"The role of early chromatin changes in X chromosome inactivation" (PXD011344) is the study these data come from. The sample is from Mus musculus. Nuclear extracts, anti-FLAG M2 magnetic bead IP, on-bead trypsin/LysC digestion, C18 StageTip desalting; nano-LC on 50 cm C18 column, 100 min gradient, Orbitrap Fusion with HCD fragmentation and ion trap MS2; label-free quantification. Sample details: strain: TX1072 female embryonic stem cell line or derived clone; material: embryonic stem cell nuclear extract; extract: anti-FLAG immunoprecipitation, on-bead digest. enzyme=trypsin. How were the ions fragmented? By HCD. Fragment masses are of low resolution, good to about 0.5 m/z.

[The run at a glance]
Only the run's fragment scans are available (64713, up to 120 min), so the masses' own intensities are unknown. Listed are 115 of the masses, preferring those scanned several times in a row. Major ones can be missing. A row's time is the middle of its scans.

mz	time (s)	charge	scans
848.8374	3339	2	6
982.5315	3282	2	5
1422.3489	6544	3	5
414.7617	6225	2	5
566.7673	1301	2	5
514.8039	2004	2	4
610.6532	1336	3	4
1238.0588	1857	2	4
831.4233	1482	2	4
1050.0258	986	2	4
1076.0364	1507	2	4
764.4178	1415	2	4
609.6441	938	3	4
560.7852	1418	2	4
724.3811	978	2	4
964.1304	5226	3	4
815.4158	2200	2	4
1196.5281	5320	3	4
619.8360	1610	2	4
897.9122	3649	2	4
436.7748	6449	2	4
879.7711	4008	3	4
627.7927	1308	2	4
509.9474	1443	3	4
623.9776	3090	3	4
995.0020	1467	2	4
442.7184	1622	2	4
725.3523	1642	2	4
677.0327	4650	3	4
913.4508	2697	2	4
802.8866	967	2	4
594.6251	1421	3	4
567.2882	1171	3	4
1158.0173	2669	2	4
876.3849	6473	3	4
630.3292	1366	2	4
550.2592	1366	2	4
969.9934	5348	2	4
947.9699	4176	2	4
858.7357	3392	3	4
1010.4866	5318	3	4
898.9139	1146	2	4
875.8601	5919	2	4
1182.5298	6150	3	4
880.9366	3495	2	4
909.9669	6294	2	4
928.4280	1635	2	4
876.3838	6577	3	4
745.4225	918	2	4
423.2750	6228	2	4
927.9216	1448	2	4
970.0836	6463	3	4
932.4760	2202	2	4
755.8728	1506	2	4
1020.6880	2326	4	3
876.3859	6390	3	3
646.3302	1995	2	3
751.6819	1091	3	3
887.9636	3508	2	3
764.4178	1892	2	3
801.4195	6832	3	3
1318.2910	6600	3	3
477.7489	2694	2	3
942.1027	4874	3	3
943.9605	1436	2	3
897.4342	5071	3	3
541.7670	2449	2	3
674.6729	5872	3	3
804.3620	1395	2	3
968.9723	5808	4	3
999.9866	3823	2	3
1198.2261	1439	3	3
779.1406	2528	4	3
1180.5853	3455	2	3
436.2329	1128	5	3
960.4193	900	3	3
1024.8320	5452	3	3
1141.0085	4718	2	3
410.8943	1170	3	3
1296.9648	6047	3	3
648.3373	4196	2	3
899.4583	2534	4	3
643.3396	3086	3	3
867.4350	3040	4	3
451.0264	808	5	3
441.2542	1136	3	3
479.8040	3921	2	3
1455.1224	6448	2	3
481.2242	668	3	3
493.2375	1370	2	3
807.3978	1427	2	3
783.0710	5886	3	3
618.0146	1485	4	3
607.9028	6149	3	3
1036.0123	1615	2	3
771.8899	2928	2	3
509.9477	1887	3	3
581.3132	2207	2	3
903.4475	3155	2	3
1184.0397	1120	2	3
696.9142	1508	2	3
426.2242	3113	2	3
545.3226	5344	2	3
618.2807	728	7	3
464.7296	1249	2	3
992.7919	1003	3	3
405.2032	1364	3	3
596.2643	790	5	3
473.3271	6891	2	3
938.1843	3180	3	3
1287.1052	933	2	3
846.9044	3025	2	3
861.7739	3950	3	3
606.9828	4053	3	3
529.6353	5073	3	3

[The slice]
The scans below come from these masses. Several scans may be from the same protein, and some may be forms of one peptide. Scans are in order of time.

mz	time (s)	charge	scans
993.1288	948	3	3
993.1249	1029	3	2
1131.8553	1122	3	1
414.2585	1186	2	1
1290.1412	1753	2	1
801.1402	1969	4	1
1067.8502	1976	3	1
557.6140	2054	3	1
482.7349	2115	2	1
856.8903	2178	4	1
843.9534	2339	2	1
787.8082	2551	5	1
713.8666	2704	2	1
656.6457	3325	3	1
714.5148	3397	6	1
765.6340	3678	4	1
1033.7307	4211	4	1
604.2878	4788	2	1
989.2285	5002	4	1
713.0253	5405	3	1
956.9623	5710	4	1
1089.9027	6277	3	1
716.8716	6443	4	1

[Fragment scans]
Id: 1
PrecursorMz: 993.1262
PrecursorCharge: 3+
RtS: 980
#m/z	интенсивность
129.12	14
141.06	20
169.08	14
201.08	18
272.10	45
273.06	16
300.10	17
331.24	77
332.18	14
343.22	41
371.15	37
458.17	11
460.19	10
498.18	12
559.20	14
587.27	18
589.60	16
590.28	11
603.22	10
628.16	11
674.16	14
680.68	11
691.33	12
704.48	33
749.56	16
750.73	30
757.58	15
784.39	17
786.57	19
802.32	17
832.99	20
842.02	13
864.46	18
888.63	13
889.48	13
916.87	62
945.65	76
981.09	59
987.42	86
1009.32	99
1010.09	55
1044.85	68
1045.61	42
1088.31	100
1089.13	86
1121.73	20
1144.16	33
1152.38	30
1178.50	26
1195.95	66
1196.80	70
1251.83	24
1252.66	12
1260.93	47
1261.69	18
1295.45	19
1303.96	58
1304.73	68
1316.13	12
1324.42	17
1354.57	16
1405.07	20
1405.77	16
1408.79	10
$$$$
ID: APCVSESQSAGAGPANAATQ(+0.98)GKEGPYSEPSK - 55% or APCVSESQSAGAGPAN(+0.98)AATQGKEGPYSEPSK - 40%
Matched peaks (top candidate): y3 (331.24), y4 (460.19), y8 (864.46), y10 (1121.73), y11 (1178.50), y13 (1408.79), y16(2+) (832.99), y18(2+) (916.87), y19(2+) (945.65), y20(2+) (981.09), y21(2+) (1009.32), y22(2+) (1044.85), y24(2+) (1152.38), y25(2+) (1195.95), y26(2+) (1260.93), y27(2+) (1303.96), y29(2+) (1405.07), b2 (169.08), b3 (272.10), b4 (371.15), b5 (458.17), b6 (587.27), b7 (674.16), b8 (802.32), b9 (889.48), b28(2+) (1324.42), y1-H2O (129.12), b8-H2O (784.39), a2 (141.06), a6 (559.20), b12 or y23(2+) (1088.31), p-H2O(3+) (987.42)

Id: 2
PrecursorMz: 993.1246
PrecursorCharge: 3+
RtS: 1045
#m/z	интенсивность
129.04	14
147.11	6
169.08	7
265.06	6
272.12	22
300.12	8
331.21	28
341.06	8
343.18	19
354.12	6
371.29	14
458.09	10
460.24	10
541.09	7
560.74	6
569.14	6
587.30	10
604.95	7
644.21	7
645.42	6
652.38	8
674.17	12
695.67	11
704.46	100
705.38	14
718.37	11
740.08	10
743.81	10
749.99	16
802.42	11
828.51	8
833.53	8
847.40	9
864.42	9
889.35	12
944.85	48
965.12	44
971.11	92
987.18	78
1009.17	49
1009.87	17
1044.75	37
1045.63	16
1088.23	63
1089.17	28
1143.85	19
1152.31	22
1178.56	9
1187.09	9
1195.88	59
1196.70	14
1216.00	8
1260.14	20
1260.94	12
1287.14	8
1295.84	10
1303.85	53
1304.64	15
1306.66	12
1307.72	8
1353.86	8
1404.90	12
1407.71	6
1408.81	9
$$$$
ID: APCVSESQSAGAGPANAATQGKEGPYSEPSK picked at isotope +1 - 65% or APCVSESQ(+0.98)SAGAGPANAATQGKEGPYSEPSK - 15%
Matched peaks (top candidate): y1 (147.11), y3 (331.21), y4 (460.24), y8 (864.42), y11 (1178.56), y12 (1306.66), y13 (1407.71), y13(2+) (704.46), y14(2+) (740.08), y19(2+) (944.85), y21(2+) (1009.17), y22(2+) (1044.75), y23(2+) (1088.23), y24(2+) (1152.31), y25(2+) (1195.88), y26(2+) (1260.14), y27(2+) (1303.85), y29(2+) (1404.90), b2 (169.08), b3 (272.12), b4 (371.29), b5 (458.09), b6 (587.30), b7 (674.17), b8 (802.42), b9 (889.35), b17(2+) (749.99), b26(2+) (1216.00), y1-H2O (129.04), y8-NH3 (847.40), b6-H2O (569.14), a4 (343.18), p-H2O(3+) (987.18), y12 isotope (1307.72)

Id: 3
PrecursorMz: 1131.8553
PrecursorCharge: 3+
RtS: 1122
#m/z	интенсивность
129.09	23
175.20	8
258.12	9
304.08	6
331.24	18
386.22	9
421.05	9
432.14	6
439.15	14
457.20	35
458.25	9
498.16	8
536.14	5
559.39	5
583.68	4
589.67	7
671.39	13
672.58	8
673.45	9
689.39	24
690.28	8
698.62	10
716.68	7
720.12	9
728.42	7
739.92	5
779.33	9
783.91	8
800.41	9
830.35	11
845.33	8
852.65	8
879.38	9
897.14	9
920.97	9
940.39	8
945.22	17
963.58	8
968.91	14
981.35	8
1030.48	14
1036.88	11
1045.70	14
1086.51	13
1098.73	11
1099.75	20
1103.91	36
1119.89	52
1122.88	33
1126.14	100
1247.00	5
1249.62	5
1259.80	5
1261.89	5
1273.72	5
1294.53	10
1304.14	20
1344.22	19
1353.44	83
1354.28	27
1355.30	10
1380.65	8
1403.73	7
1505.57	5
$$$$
ID: EQKAPC(+31.99)VSESQSAGAGPANAATQGKEGPYSEPSK - 40%
Matched peaks: y3 (331.24), y14(2+) (739.92), y19(2+) (945.22), y28(2+) (1353.44), b2 (258.12), b3 (386.22), b4 (457.20), b15 (1505.57), b17(2+) (830.35), y1-H2O (129.09), y28-H2O(2+) (1344.22), b4-H2O (439.15), b6-H2O (671.39), b23-H2O(2+) (1099.75), b6 or b13(2+) (689.39), b27(2+) or y27-H2O(2+) (1294.53), p-H2O(3+) (1126.14), b4 isotope (458.25)

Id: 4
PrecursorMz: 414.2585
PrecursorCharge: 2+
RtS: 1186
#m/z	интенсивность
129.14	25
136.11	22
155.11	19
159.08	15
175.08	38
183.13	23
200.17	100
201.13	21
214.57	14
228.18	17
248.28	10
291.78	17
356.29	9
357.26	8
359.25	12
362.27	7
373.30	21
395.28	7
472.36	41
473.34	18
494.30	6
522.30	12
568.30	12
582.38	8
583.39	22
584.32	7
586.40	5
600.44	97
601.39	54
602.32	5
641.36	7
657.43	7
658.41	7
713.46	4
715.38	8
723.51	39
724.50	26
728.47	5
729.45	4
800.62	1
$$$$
ID: NIQVVVR - 85%
Matched peaks: y1 (175.08), y3 (373.30), y4 (472.36), y5 (600.44), y6 (713.46), b2 (228.18), y5-H2O (582.38), y5-NH3 (583.39), a2 (200.17), b3 or y3-NH3 (356.29), y4 isotope (473.34), y5-NH3 isotope (584.32)

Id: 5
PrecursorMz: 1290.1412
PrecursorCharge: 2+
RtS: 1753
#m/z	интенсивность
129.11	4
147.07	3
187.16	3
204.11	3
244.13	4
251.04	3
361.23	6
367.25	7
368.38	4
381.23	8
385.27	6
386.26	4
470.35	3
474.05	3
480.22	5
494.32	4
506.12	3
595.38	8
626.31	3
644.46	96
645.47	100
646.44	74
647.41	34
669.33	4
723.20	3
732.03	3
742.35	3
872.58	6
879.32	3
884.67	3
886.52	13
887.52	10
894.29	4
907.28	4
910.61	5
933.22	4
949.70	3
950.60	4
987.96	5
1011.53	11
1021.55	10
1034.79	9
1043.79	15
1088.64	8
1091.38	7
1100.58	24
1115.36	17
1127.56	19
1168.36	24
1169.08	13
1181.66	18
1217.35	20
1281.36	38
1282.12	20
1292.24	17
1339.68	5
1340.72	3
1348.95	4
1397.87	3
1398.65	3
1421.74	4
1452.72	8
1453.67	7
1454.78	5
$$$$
ID: TSSESIYSRPGSSIPGSPGHTIYAK - 99%
Matched peaks: y1 (147.07), y3 (381.23), y4 (494.32), y5 (595.38), y8 (886.52), y11 (1127.56), y19(2+) (987.96), b9 (1011.53), b13 (1339.68), b14 (1452.72), b21(2+) (1043.79), b23(2+) (1181.66), b24(2+) (1217.35), y1-H2O (129.11), p-H2O(2+) (1281.36), b13 isotope (1340.72)

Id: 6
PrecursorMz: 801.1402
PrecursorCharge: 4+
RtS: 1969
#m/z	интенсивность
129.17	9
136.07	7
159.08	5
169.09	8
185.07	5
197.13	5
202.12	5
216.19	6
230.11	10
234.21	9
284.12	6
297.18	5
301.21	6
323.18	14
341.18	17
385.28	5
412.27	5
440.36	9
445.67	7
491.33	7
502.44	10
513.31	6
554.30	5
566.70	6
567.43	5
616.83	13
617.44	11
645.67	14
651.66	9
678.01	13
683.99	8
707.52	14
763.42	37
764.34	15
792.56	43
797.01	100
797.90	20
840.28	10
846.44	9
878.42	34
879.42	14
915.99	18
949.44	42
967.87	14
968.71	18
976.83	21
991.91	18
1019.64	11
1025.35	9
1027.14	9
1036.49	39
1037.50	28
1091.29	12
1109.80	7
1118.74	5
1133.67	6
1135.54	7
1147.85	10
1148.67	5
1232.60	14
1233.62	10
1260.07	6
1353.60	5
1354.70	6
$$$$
ID: QTQVNISHLEGYSKPEGTPVSADGSQEQSK - 99%
Matched peaks: y2 (234.21), y4 (491.33), y7 (763.42), y8 (878.42), y9 (949.44), y10 (1036.49), y11 (1135.54), y12 (1232.60), y12(2+) (616.83), y21(2+) (1091.29), y22(2+) (1147.85), y24(2+) (1260.07), y24(3+) (840.28), y28(3+) (991.91), b2 (230.11), y1-H2O (129.17), y2-H2O (216.19), b3-NH3 (341.18), b5-NH3 (554.30), b10-NH3 (1133.67), b12-NH3 (1353.60), a2 (202.12), y29(3+) or b19-H2O(2+) (1025.35), p-H2O(4+) (797.01), Imm-Y (136.07), y7 isotope (764.34), y8 isotope (879.42), y10 isotope (1037.50), y12 isotope (1233.62)

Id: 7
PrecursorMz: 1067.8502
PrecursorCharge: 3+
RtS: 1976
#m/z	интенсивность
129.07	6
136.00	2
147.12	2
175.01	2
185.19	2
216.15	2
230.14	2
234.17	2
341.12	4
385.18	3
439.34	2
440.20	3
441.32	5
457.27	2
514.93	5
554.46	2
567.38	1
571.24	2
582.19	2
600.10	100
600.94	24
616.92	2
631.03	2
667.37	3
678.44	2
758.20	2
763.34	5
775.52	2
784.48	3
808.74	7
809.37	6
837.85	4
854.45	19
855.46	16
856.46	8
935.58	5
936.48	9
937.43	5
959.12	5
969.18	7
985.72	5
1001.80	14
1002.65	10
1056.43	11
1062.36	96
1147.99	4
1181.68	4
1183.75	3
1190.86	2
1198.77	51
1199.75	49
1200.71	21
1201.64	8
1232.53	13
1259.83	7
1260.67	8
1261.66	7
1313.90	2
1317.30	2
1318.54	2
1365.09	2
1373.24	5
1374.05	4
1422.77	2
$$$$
The same neutral mass as scan 6, in a different charge state and at about the same time. The peaks in common include scan 6's b2, y2, y7, y12, y12(2+) and y24(2+).
ID: QTQVNISHLEGYSKPEGTPVSADGSQEQSK - 90%
Matched peaks: y1 (147.12), y2 (234.17), y7 (763.34), y12 (1232.53), y12(2+) (616.92), y16(2+) (808.74), y24(2+) (1259.83), y26(2+) (1373.24), b2 (230.14), b4 (457.27), b5 (571.24), y1-H2O (129.07), b3-NH3 (341.12)

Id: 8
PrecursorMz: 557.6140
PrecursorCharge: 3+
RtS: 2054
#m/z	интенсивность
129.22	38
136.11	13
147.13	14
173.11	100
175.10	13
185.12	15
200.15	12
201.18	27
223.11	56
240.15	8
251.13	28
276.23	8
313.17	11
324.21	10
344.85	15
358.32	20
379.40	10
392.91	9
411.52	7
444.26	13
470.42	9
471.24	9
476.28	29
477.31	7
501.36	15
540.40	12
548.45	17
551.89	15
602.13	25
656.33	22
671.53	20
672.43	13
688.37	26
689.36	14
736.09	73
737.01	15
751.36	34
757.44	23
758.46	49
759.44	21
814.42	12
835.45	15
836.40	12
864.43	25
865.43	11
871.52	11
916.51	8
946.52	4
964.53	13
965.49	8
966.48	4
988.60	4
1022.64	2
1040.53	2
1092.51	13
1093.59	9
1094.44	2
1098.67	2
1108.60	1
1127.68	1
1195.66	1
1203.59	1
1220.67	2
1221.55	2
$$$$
ID: TVSYQKEFPDLSEK - 99%
Matched peaks: y1 (147.13), y2 (276.23), y4 (476.28), y6 (688.37), y6(2+) (344.85), y7 (835.45), y8 (964.53), y9 (1092.51), y10 (1220.67), y12(2+) (736.09), b2 (201.18), b10 (1195.66), y1-H2O (129.22), y8-H2O (946.52), a2 (173.11), p-H2O(3+) (551.89), Imm-Y (136.11), y4 isotope (477.31), y6 isotope (689.36), y8 isotope (965.49), y9 isotope (1093.59), y10 isotope (1221.55)

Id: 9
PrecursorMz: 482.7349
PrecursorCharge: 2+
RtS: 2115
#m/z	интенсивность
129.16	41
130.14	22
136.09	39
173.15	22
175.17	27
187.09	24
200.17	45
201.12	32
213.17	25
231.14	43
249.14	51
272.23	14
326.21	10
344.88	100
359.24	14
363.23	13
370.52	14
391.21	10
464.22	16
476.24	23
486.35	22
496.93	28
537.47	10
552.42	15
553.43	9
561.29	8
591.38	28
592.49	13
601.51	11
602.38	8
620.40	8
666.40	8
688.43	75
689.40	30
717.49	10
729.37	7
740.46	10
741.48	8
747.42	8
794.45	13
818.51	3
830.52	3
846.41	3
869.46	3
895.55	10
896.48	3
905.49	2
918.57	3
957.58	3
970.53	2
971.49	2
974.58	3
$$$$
Relative to scan 8, this peptide measures about 706.36 Da lighter. The peaks in common include that scan's y4, y6 and y6(2+).
ID: EFPDLSEK - 99%
Matched peaks: y3 (363.23), y4 (476.24), y5 (591.38), y6 (688.43), y6(2+) (344.88), b5 (602.38), y1-H2O (129.16), a2 (249.14), y5 isotope (592.49)

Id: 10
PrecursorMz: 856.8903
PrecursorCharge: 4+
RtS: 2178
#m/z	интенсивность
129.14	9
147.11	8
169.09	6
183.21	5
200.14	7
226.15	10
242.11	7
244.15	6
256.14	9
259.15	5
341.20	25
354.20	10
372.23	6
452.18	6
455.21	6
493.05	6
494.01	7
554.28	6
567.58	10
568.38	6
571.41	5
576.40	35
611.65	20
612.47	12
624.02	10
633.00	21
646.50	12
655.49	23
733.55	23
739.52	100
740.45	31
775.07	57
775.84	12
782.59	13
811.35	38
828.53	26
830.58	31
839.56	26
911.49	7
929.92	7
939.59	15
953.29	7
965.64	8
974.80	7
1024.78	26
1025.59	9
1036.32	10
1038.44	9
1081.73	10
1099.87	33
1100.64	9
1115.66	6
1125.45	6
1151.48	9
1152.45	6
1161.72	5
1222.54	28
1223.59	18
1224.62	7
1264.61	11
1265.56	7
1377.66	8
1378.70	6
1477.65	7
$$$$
ID: ANGHSTDQPQDLLGNSLQAPASPSSSTSSHCSSR - 90%
Matched peaks: y4 (452.18), y10 (1038.44), y11 (1125.45), y12 (1222.54), y12(2+) (611.65), y13(2+) (655.49), y15 (1477.65), y15(2+) (739.52), y21(2+) (1024.78), y28(3+) (953.29), b8 (811.35), b10 (1036.32), b11 (1151.48), b11(2+) (576.40), b12 (1264.61), b12(2+) (633.00), b13 (1377.66), b19(2+) (974.80), y2-H2O (244.15), y5-H2O (571.41), b2-NH3 (169.09), b3-NH3 (226.15), b19-H2O(2+) (965.64), b15(2+) or y16(2+) (775.07), b11 isotope (1152.45), y12 isotope (1223.59), b12 isotope (1265.56), b13 isotope (1378.70)

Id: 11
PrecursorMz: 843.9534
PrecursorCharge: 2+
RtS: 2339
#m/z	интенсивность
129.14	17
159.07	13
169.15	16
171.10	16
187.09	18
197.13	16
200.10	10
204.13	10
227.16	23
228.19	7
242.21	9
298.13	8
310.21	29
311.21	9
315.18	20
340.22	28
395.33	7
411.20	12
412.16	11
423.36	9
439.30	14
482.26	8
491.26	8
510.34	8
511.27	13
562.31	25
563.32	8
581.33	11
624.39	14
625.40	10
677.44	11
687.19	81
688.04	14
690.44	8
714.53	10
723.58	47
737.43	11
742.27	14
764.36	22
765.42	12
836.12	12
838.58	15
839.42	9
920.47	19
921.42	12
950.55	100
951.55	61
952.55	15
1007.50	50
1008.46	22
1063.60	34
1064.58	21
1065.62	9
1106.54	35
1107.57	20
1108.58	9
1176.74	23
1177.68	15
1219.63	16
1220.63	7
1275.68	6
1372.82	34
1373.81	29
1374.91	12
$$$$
ID: DAQPVLLPYKPSGSSK - 99%
Matched peaks: y6 (562.31), y7 (690.44), y9 (950.55), y10 (1063.60), y11 (1176.74), y12 (1275.68), y13 (1372.82), y13(2+) (687.19), b2 (187.09), b3 (315.18), b5 (511.27), b6 (624.39), b7 (737.43), y1-H2O (129.14), b2-H2O (169.15), b3-NH3 (298.13), b4-NH3 (395.33), a2 (159.07), y6 isotope (563.32), y9 isotope (951.55), y10 isotope (1064.58), y11 isotope (1177.68), y13 isotope (1373.81)

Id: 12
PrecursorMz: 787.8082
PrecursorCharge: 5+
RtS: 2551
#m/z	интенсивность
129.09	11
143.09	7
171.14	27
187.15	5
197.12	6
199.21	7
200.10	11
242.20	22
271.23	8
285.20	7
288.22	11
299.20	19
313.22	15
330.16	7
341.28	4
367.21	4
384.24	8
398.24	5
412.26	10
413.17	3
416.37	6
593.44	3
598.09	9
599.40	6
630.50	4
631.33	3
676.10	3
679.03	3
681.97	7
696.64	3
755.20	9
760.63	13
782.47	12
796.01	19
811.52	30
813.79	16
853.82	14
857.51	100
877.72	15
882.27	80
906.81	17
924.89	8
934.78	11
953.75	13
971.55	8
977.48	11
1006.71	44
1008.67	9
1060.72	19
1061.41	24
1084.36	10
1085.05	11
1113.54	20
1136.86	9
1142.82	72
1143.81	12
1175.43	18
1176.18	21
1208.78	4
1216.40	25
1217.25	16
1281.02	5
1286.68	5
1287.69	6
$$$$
ID: IGAAVVSSAYSQEIKPGSFHQEELPDRHLNEEIRK - 99%
Matched peaks: y3 (416.37), y9(2+) (598.09), y12(2+) (760.63), y15(2+) (953.75), y20(2+) (1216.40), y21(3+) (853.82), y23(3+) (934.78), y24(3+) (977.48), y26(3+) (1060.72), y27(3+) (1084.36), y28(3+) (1113.54), y30(3+) (1175.43), b2 (171.14), b3 (242.20), b4 (313.22), b5 (412.26), b23(2+) (1208.78), y1-H2O (129.09), y3-H2O (398.24), a2 (143.09), a5 (384.24), b5 isotope (413.17)

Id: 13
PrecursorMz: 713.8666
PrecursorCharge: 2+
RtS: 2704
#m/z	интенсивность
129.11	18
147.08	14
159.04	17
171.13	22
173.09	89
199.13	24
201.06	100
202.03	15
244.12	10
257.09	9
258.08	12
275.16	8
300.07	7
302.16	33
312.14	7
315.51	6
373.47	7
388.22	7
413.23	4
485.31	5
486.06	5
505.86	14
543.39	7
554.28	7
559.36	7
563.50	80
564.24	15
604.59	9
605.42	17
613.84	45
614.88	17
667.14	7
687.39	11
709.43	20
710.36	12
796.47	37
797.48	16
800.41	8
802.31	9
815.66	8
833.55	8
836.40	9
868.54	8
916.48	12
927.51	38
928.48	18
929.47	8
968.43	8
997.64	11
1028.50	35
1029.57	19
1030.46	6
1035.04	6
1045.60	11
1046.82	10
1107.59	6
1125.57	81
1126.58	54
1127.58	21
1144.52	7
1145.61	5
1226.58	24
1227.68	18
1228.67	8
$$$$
ID: TVTPTMSSSFLQK - 99%
Matched peaks: y1 (147.08), y2 (275.16), y3 (388.22), y6 (709.43), y7 (796.47), y8 (927.51), y9 (1028.50), y10 (1125.57), y10(2+) (563.50), y11 (1226.58), y11(2+) (613.84), b2 (201.06), b3 (302.16), y1-H2O (129.11), y2-H2O (257.09), y2-NH3 (258.08), y9-H2O(2+) (505.86), y10-H2O (1107.59), y10-H2O(2+) (554.28), a2 (173.09), y6 isotope (710.36), y7 isotope (797.48), y8 isotope (928.48), y9 isotope (1029.57), y10 isotope (1126.58), y11 isotope (1227.68)

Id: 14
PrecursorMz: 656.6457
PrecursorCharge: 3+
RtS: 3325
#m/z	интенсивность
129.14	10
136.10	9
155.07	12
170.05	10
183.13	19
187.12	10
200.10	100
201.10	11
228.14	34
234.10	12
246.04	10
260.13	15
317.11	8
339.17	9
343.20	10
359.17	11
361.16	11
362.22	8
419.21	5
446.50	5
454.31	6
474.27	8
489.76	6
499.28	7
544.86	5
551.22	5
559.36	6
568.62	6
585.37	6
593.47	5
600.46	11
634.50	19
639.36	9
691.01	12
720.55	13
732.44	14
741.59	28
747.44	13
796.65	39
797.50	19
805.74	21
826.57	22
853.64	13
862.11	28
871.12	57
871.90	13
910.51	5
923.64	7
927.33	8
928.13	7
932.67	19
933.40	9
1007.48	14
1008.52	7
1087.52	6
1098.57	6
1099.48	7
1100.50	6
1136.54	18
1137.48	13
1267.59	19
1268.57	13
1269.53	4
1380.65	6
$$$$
ID: NLMQTLMEDYETHKSK - 99%
Matched peaks: y2 (234.10), y4 (499.28), y5 (600.46), y8 (1007.48), y9 (1136.54), y9(2+) (568.62), y10 (1267.59), y10(2+) (634.50), y11 (1380.65), y11(2+) (691.01), y12(2+) (741.59), y13(2+) (805.74), y14(2+) (871.12), y15(2+) (927.33), b2 (228.14), b3 (359.17), y1-H2O (129.14), y12-H2O(2+) (732.44), y13-H2O(2+) (796.65), y14-H2O(2+) (862.11), a2 (200.10), Imm-Y (136.10), y8 isotope (1008.52), y9 isotope (1137.48), y10 isotope (1268.57)

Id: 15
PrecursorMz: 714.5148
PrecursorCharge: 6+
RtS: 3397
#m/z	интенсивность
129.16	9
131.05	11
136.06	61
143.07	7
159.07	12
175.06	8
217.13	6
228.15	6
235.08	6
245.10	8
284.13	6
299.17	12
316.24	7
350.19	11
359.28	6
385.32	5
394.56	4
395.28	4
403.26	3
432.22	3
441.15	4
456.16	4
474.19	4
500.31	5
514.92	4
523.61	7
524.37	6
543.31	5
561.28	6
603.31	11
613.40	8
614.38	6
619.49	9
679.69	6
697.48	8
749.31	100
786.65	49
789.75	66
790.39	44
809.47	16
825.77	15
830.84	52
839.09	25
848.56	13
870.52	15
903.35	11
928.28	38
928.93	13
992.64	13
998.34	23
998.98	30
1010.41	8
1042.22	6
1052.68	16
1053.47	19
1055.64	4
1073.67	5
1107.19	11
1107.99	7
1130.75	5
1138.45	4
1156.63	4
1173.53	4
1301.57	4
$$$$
ID: SAPFASASSSAYYGGYSRPYGGDKPWPSLLDKEREESLR - 90%
Matched peaks: y1 (175.06), y6 (789.75), y6(2+) (395.28), y15(2+) (928.28), y26(3+) (998.34), y27(3+) (1052.68), y29(3+) (1130.75), b4 (403.26), b5 (474.19), b6 (561.28), b4-H2O (385.32), b5-H2O (456.16), b6-H2O (543.31), b21-H2O(2+) (1055.64), a2 (131.05), a3 (228.15), y13(2+) or y20-H2O(3+) (786.65), Imm-Y (136.06)

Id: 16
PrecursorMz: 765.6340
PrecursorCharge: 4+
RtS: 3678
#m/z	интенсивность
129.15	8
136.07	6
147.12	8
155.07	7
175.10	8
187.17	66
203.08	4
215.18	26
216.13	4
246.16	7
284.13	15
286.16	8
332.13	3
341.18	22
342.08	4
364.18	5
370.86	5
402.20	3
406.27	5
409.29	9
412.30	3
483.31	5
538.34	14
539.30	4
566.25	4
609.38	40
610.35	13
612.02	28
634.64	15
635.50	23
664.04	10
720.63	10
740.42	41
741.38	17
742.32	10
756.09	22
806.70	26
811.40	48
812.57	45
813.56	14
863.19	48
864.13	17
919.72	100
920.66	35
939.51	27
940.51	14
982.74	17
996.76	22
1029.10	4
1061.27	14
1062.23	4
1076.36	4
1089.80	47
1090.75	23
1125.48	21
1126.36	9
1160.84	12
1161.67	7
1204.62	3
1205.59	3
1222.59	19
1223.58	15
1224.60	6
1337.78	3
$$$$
ID: TLASQDDKPLNYGHALLPGEGAAMAEYVK - 99%
Matched peaks: y1 (147.12), y2 (246.16), y3 (409.29), y4 (538.34), y5 (609.38), y6 (740.42), y6(2+) (370.86), y7 (811.40), y7(2+) (406.27), y9 (939.51), y11 (1125.48), y12 (1222.59), y12(2+) (612.02), b2 (215.18), b3 (286.16), b15(2+) (806.70), b16(2+) (863.19), b17(2+) (919.72), b19(2+) (996.76), b20(2+) (1061.27), b21(2+) (1089.80), b23(2+) (1160.84), y1-H2O (129.15), y12-H2O (1204.62), b5-H2O (483.31), a2 (187.17), Imm-Y (136.07), y4 isotope (539.30), y5 isotope (610.35), y6 isotope (741.38), y9 isotope (940.51), y11 isotope (1126.36), y12 isotope (1223.58)

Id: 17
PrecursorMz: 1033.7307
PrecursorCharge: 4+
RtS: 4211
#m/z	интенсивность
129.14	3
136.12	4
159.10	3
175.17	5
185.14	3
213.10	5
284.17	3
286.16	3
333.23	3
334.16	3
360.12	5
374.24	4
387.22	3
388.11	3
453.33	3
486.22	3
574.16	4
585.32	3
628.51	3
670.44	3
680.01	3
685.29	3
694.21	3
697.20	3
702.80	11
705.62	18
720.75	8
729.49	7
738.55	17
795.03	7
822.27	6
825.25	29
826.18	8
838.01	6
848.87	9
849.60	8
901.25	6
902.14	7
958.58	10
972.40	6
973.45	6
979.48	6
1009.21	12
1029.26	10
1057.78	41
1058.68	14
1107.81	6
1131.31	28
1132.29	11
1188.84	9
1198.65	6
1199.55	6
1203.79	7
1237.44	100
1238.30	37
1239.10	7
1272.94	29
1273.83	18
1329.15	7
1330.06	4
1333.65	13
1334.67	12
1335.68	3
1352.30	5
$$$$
ID: SDTTVESSHSGSNDAIAPDFPPQMLGTRDDDLSNTVNIK - 90%
Matched peaks: y3 (374.24), y18(2+) (1009.21), y19(2+) (1057.78), y19(3+) (705.62), y20(2+) (1131.31), y21(2+) (1188.84), y22(2+) (1237.44), y22(3+) (825.25), y23(2+) (1272.94), y23(3+) (848.87), y24(2+) (1329.15), b14(2+) (702.80), b15(2+) (738.55), b16(2+) (795.03), y1-H2O (129.14), y6-H2O (670.44), b2-H2O (185.14), b3-H2O (286.16), b4-H2O (387.22), b5-H2O (486.22), a2 (175.17), p-H2O(4+) (1029.26)

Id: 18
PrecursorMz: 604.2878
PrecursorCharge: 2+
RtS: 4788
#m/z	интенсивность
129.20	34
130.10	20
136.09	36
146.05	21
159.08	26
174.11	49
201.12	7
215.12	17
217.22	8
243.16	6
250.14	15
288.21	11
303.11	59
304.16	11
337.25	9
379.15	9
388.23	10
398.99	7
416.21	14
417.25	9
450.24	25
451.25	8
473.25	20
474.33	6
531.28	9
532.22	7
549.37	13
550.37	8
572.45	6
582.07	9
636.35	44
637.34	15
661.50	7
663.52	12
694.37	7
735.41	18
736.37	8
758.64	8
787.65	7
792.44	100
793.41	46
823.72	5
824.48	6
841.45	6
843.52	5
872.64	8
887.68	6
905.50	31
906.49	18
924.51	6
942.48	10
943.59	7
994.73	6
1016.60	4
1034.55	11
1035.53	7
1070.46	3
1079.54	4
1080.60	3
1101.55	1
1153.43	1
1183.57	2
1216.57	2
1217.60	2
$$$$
ID: (+42.01)-MEIGVSVAECK - 99%
Matched peaks: y2 (250.14), y3 (379.15), y4 (450.24), y5 (549.37), y6 (636.35), y7 (735.41), y8 (792.44), y9 (905.50), y10 (1034.55), b1 (174.11), b2 (303.11), b3 (416.21), b4 (473.25), b5 (572.45), y1-H2O (129.20), y5-H2O (531.28), y10-H2O (1016.60), a1 (146.05), a3 (388.23), y4 isotope (451.25), b4 isotope (474.33), y6 isotope (637.34), y7 isotope (736.37), y8 isotope (793.41), y9 isotope (906.49), y10 isotope (1035.53)

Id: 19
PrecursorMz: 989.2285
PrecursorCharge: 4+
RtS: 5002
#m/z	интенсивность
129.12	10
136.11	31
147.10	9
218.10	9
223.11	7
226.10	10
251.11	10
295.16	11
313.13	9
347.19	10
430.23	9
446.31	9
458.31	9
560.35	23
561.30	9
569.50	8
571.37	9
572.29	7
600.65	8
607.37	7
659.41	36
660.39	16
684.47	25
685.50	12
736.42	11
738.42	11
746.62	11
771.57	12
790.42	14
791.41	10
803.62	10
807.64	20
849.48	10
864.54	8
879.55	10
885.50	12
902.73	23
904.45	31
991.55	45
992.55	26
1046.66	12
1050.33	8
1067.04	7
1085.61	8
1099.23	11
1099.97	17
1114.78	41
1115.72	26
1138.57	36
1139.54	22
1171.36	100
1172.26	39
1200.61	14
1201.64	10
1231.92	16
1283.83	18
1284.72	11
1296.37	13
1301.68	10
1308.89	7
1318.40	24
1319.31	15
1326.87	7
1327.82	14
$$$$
ID: KQNSLLSEGQDYELEEVQHIPQSYFSNMVNVEAK - 99%
Matched peaks: y1 (147.10), y2 (218.10), y3 (347.19), y4 (446.31), y5 (560.35), y6 (659.41), y7 (790.42), y8 (904.45), y9 (991.55), y10 (1138.57), y11 (1301.68), y21(2+) (1231.92), y22(2+) (1296.37), b4 (458.31), b5 (571.37), b6 (684.47), b7 (771.57), b10 (1085.61), b11 (1200.61), b11(2+) (600.65), b14(2+) (803.62), b19(2+) (1114.78), b20(2+) (1171.36), b22(2+) (1283.83), b28(3+) (1099.23), b23-H2O(2+) (1318.40), a4 (430.23), y1-H2O or b2(2+) (129.12), y14(2+) or b21-H2O(3+) (807.64), Imm-Y (136.11), y5 isotope (561.30), y6 isotope (660.39), b6 isotope (685.50), y9 isotope (992.55), y10 isotope (1139.54), b11 isotope (1201.64)

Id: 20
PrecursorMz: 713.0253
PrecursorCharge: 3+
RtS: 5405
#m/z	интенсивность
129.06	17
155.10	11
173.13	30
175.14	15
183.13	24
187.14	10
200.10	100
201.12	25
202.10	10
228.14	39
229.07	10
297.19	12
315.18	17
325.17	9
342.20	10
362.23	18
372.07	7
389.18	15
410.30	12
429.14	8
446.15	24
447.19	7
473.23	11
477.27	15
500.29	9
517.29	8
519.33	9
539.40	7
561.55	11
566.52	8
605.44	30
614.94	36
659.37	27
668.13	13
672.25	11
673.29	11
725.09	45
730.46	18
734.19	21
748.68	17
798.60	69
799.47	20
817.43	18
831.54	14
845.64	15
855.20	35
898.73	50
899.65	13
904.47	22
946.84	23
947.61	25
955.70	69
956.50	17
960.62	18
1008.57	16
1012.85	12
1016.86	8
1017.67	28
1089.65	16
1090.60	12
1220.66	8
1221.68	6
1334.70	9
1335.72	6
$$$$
ID: NLNSLFNNMEELIKDGSAK - 99%
Matched peaks: y4 (362.23), y5 (477.27), y6 (605.44), y8 (831.54), y10 (1089.65), y11 (1220.66), y12 (1334.70), y12(2+) (668.13), y13(2+) (725.09), y14(2+) (798.60), y15(2+) (855.20), y16(2+) (898.73), y17(2+) (955.70), b2 (228.14), b3 (342.20), b4 (429.14), y1-H2O (129.06), b3-NH3 (325.17), a2 or y2-H2O (200.10), y9 or b17(2+) (960.62), y10 isotope (1090.60), y11 isotope (1221.68), y12 isotope (1335.72)

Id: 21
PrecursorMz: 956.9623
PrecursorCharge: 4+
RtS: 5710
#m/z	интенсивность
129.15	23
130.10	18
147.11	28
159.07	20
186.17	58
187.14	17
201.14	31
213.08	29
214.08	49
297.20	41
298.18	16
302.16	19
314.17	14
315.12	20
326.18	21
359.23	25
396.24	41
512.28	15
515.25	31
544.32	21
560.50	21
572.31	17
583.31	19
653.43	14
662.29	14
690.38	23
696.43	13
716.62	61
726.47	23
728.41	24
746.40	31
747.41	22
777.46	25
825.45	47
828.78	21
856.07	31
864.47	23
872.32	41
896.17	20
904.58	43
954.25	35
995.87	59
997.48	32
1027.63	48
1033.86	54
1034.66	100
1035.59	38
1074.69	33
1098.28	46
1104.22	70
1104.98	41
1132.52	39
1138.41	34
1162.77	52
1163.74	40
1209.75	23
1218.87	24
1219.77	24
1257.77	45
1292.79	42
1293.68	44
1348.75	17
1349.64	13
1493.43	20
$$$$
ID: NVTVTPDLPSCIFLEQPELFEESHTPHTDLQMR picked at isotope +1 - 75% or NVTVTPDLPSCIFLEQ(+0.98)PELFEESHTPHTDLQMR - 10%
Matched peaks (top candidate): y5 (662.29), y8 (997.48), y14(2+) (864.47), y17(2+) (1033.86), y18(2+) (1098.28), y19(2+) (1162.77), y21(2+) (1292.79), y25(3+) (995.87), y28(3+) (1104.22), b2 (214.08), b3 (315.12), b5 (515.25), b3-H2O (297.20), b4-H2O (396.24), a2 (186.17), y12(2+) or y18-H2O(3+) (726.47)

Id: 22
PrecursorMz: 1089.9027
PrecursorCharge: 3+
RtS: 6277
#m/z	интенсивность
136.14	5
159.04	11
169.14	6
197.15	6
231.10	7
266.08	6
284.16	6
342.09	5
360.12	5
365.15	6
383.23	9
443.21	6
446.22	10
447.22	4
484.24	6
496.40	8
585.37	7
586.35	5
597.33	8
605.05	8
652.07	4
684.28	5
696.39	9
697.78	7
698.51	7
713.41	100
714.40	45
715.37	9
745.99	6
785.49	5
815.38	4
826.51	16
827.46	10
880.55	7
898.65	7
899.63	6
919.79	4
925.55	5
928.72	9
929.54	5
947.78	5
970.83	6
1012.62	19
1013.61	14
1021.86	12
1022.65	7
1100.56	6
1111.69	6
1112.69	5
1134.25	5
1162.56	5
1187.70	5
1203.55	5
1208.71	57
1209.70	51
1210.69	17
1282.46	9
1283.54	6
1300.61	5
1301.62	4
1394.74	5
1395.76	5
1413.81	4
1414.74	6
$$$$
ID: AFHQLSTLSDSLLTEETWPVSVIPGLGNQK - 99%
Matched peaks: y4 (446.22), y7 (713.41), y8 (826.51), y9 (925.55), y10 (1012.62), y11 (1111.69), y12 (1208.71), y12(2+) (605.05), y13 (1394.74), b4 (484.24), b5 (597.33), b6 (684.28), b7 (785.49), b10 (1100.56), b11 (1187.70), b12 (1300.61), b13 (1413.81), y7-NH3 (696.39), b8-H2O (880.55), b18-H2O(2+) or b18-NH3(2+) (1021.86), Imm-W (159.04), y7 isotope (714.40), y8 isotope (827.46), y10 isotope (1013.61), y11 isotope (1112.69), y12 isotope (1209.70), b12 isotope (1301.62)

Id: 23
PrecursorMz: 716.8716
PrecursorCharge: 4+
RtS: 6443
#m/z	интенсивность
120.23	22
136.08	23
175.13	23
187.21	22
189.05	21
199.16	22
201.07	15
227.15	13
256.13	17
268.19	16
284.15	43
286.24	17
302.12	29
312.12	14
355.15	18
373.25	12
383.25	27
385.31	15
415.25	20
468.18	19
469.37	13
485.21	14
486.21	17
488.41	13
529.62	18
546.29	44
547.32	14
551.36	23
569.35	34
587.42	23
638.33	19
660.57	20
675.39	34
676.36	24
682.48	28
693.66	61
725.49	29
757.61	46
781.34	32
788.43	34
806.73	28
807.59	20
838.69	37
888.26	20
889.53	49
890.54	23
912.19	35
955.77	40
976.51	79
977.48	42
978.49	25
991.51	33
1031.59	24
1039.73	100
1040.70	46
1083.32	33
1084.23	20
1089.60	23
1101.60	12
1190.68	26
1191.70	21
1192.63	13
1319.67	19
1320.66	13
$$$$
ID: TSIIATISPASFNLEETLSTLEYAHR - 99%
Matched peaks: y1 (175.13), y2 (312.12), y3 (383.25), y4 (546.29), y5 (675.39), y6 (788.43), y7 (889.53), y8 (976.51), y9 (1089.60), y10 (1190.68), y11 (1319.67), y11(2+) (660.57), y13(2+) (781.34), y14(2+) (838.69), y15(2+) (912.19), y16(2+) (955.77), y18(2+) (1039.73), y18(3+) (693.66), y19(2+) (1083.32), b2 (189.05), b3 (302.12), b4 (415.25), b5 (486.21), b6 (587.42), b3-H2O (284.15), b6-H2O (569.35), b7-H2O (682.48), Imm-F (120.23), Imm-Y (136.08), y4 isotope (547.32), y7 isotope (890.54), y8 isotope (977.48), y10 isotope (1191.70), y11 isotope (1320.66)

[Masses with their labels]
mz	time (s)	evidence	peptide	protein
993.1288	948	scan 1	APCVSESQSAGAGPANAATQ(+0.98)GKEGPYSEPSK (site uncertain)	Pakap
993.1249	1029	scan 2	APCVSESQSAGAGPANAATQGKEGPYSEPSK picked at isotope +1 (uncertain)	Pakap, if the peptide is right
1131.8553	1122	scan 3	EQKAPC(+31.99)VSESQSAGAGPANAATQGKEGPYSEPSK (only a guess)	Pakap, if the peptide is right
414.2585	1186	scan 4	NIQVVVR	Kif11
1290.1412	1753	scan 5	TSSESIYSRPGSSIPGSPGHTIYAK	Ablim1
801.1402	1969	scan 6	QTQVNISHLEGYSKPEGTPVSADGSQEQSK	Alms1
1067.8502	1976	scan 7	QTQVNISHLEGYSKPEGTPVSADGSQEQSK	Alms1
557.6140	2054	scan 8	TVSYQKEFPDLSEK	Alms1
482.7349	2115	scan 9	EFPDLSEK	Alms1
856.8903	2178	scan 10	ANGHSTDQPQDLLGNSLQAPASPSSSTSSHCSSR	Pakap
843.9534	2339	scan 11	DAQPVLLPYKPSGSSK	Alms1
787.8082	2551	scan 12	IGAAVVSSAYSQEIKPGSFHQEELPDRHLNEEIRK	Alms1
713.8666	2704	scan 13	TVTPTMSSSFLQK	Alms1
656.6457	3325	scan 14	NLMQTLMEDYETHKSK	Pakap
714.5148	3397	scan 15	SAPFASASSSAYYGGYSRPYGGDKPWPSLLDKEREESLR	Nkap
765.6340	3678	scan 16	TLASQDDKPLNYGHALLPGEGAAMAEYVK	Nkap
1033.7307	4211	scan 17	SDTTVESSHSGSNDAIAPDFPPQMLGTRDDDLSNTVNIK	Alms1
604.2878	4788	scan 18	(+42.01)-MEIGVSVAECK	Pakap
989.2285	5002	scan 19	KQNSLLSEGQDYELEEVQHIPQSYFSNMVNVEAK	Alms1
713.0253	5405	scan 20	NLNSLFNNMEELIKDGSAK	Kif11
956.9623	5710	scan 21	NVTVTPDLPSCIFLEQPELFEESHTPHTDLQMR picked at isotope +1 (uncertain)	Alms1
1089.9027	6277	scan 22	AFHQLSTLSDSLLTEETWPVSVIPGLGNQK	Alms1
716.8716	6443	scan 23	TSIIATISPASFNLEETLSTLEYAHR	Kif11

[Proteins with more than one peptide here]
- Scans 1, 10, 14 and 18: 4 peptides of PALM2-AKAP2 fusion protein (Pakap, O54931). These scans cover residues 197-207, 327-360, 610-640 and 1020-1035 of its 1089 residues. Scans 2 and 3 may belong here too.
- Scans 4, 20 and 23: 3 peptides of Kinesin-like protein KIF11 (Kif11, Q6P9P6). These scans cover residues 17-23, 329-354 and 536-554 of its 1052 residues.
- Scans 6, 7, 8, 9, 11, 12, 13, 17, 19, 21 and 22: 10 peptides of Centrosome-associated protein ALMS1 (Alms1, Q8K4E0). These scans cover residues 420-454, 512-541, 758-770, 1002-1015, 2013-2045, 2118-2151, 2290-2319, 2389-2404 and 2422-2460 of its 3251 residues.
- Scans 15 and 16: 2 peptides of NF-kappa-B-activating protein (Nkap, Q9D0F4). These scans cover residues 87-125 and 298-326 of its 415 residues.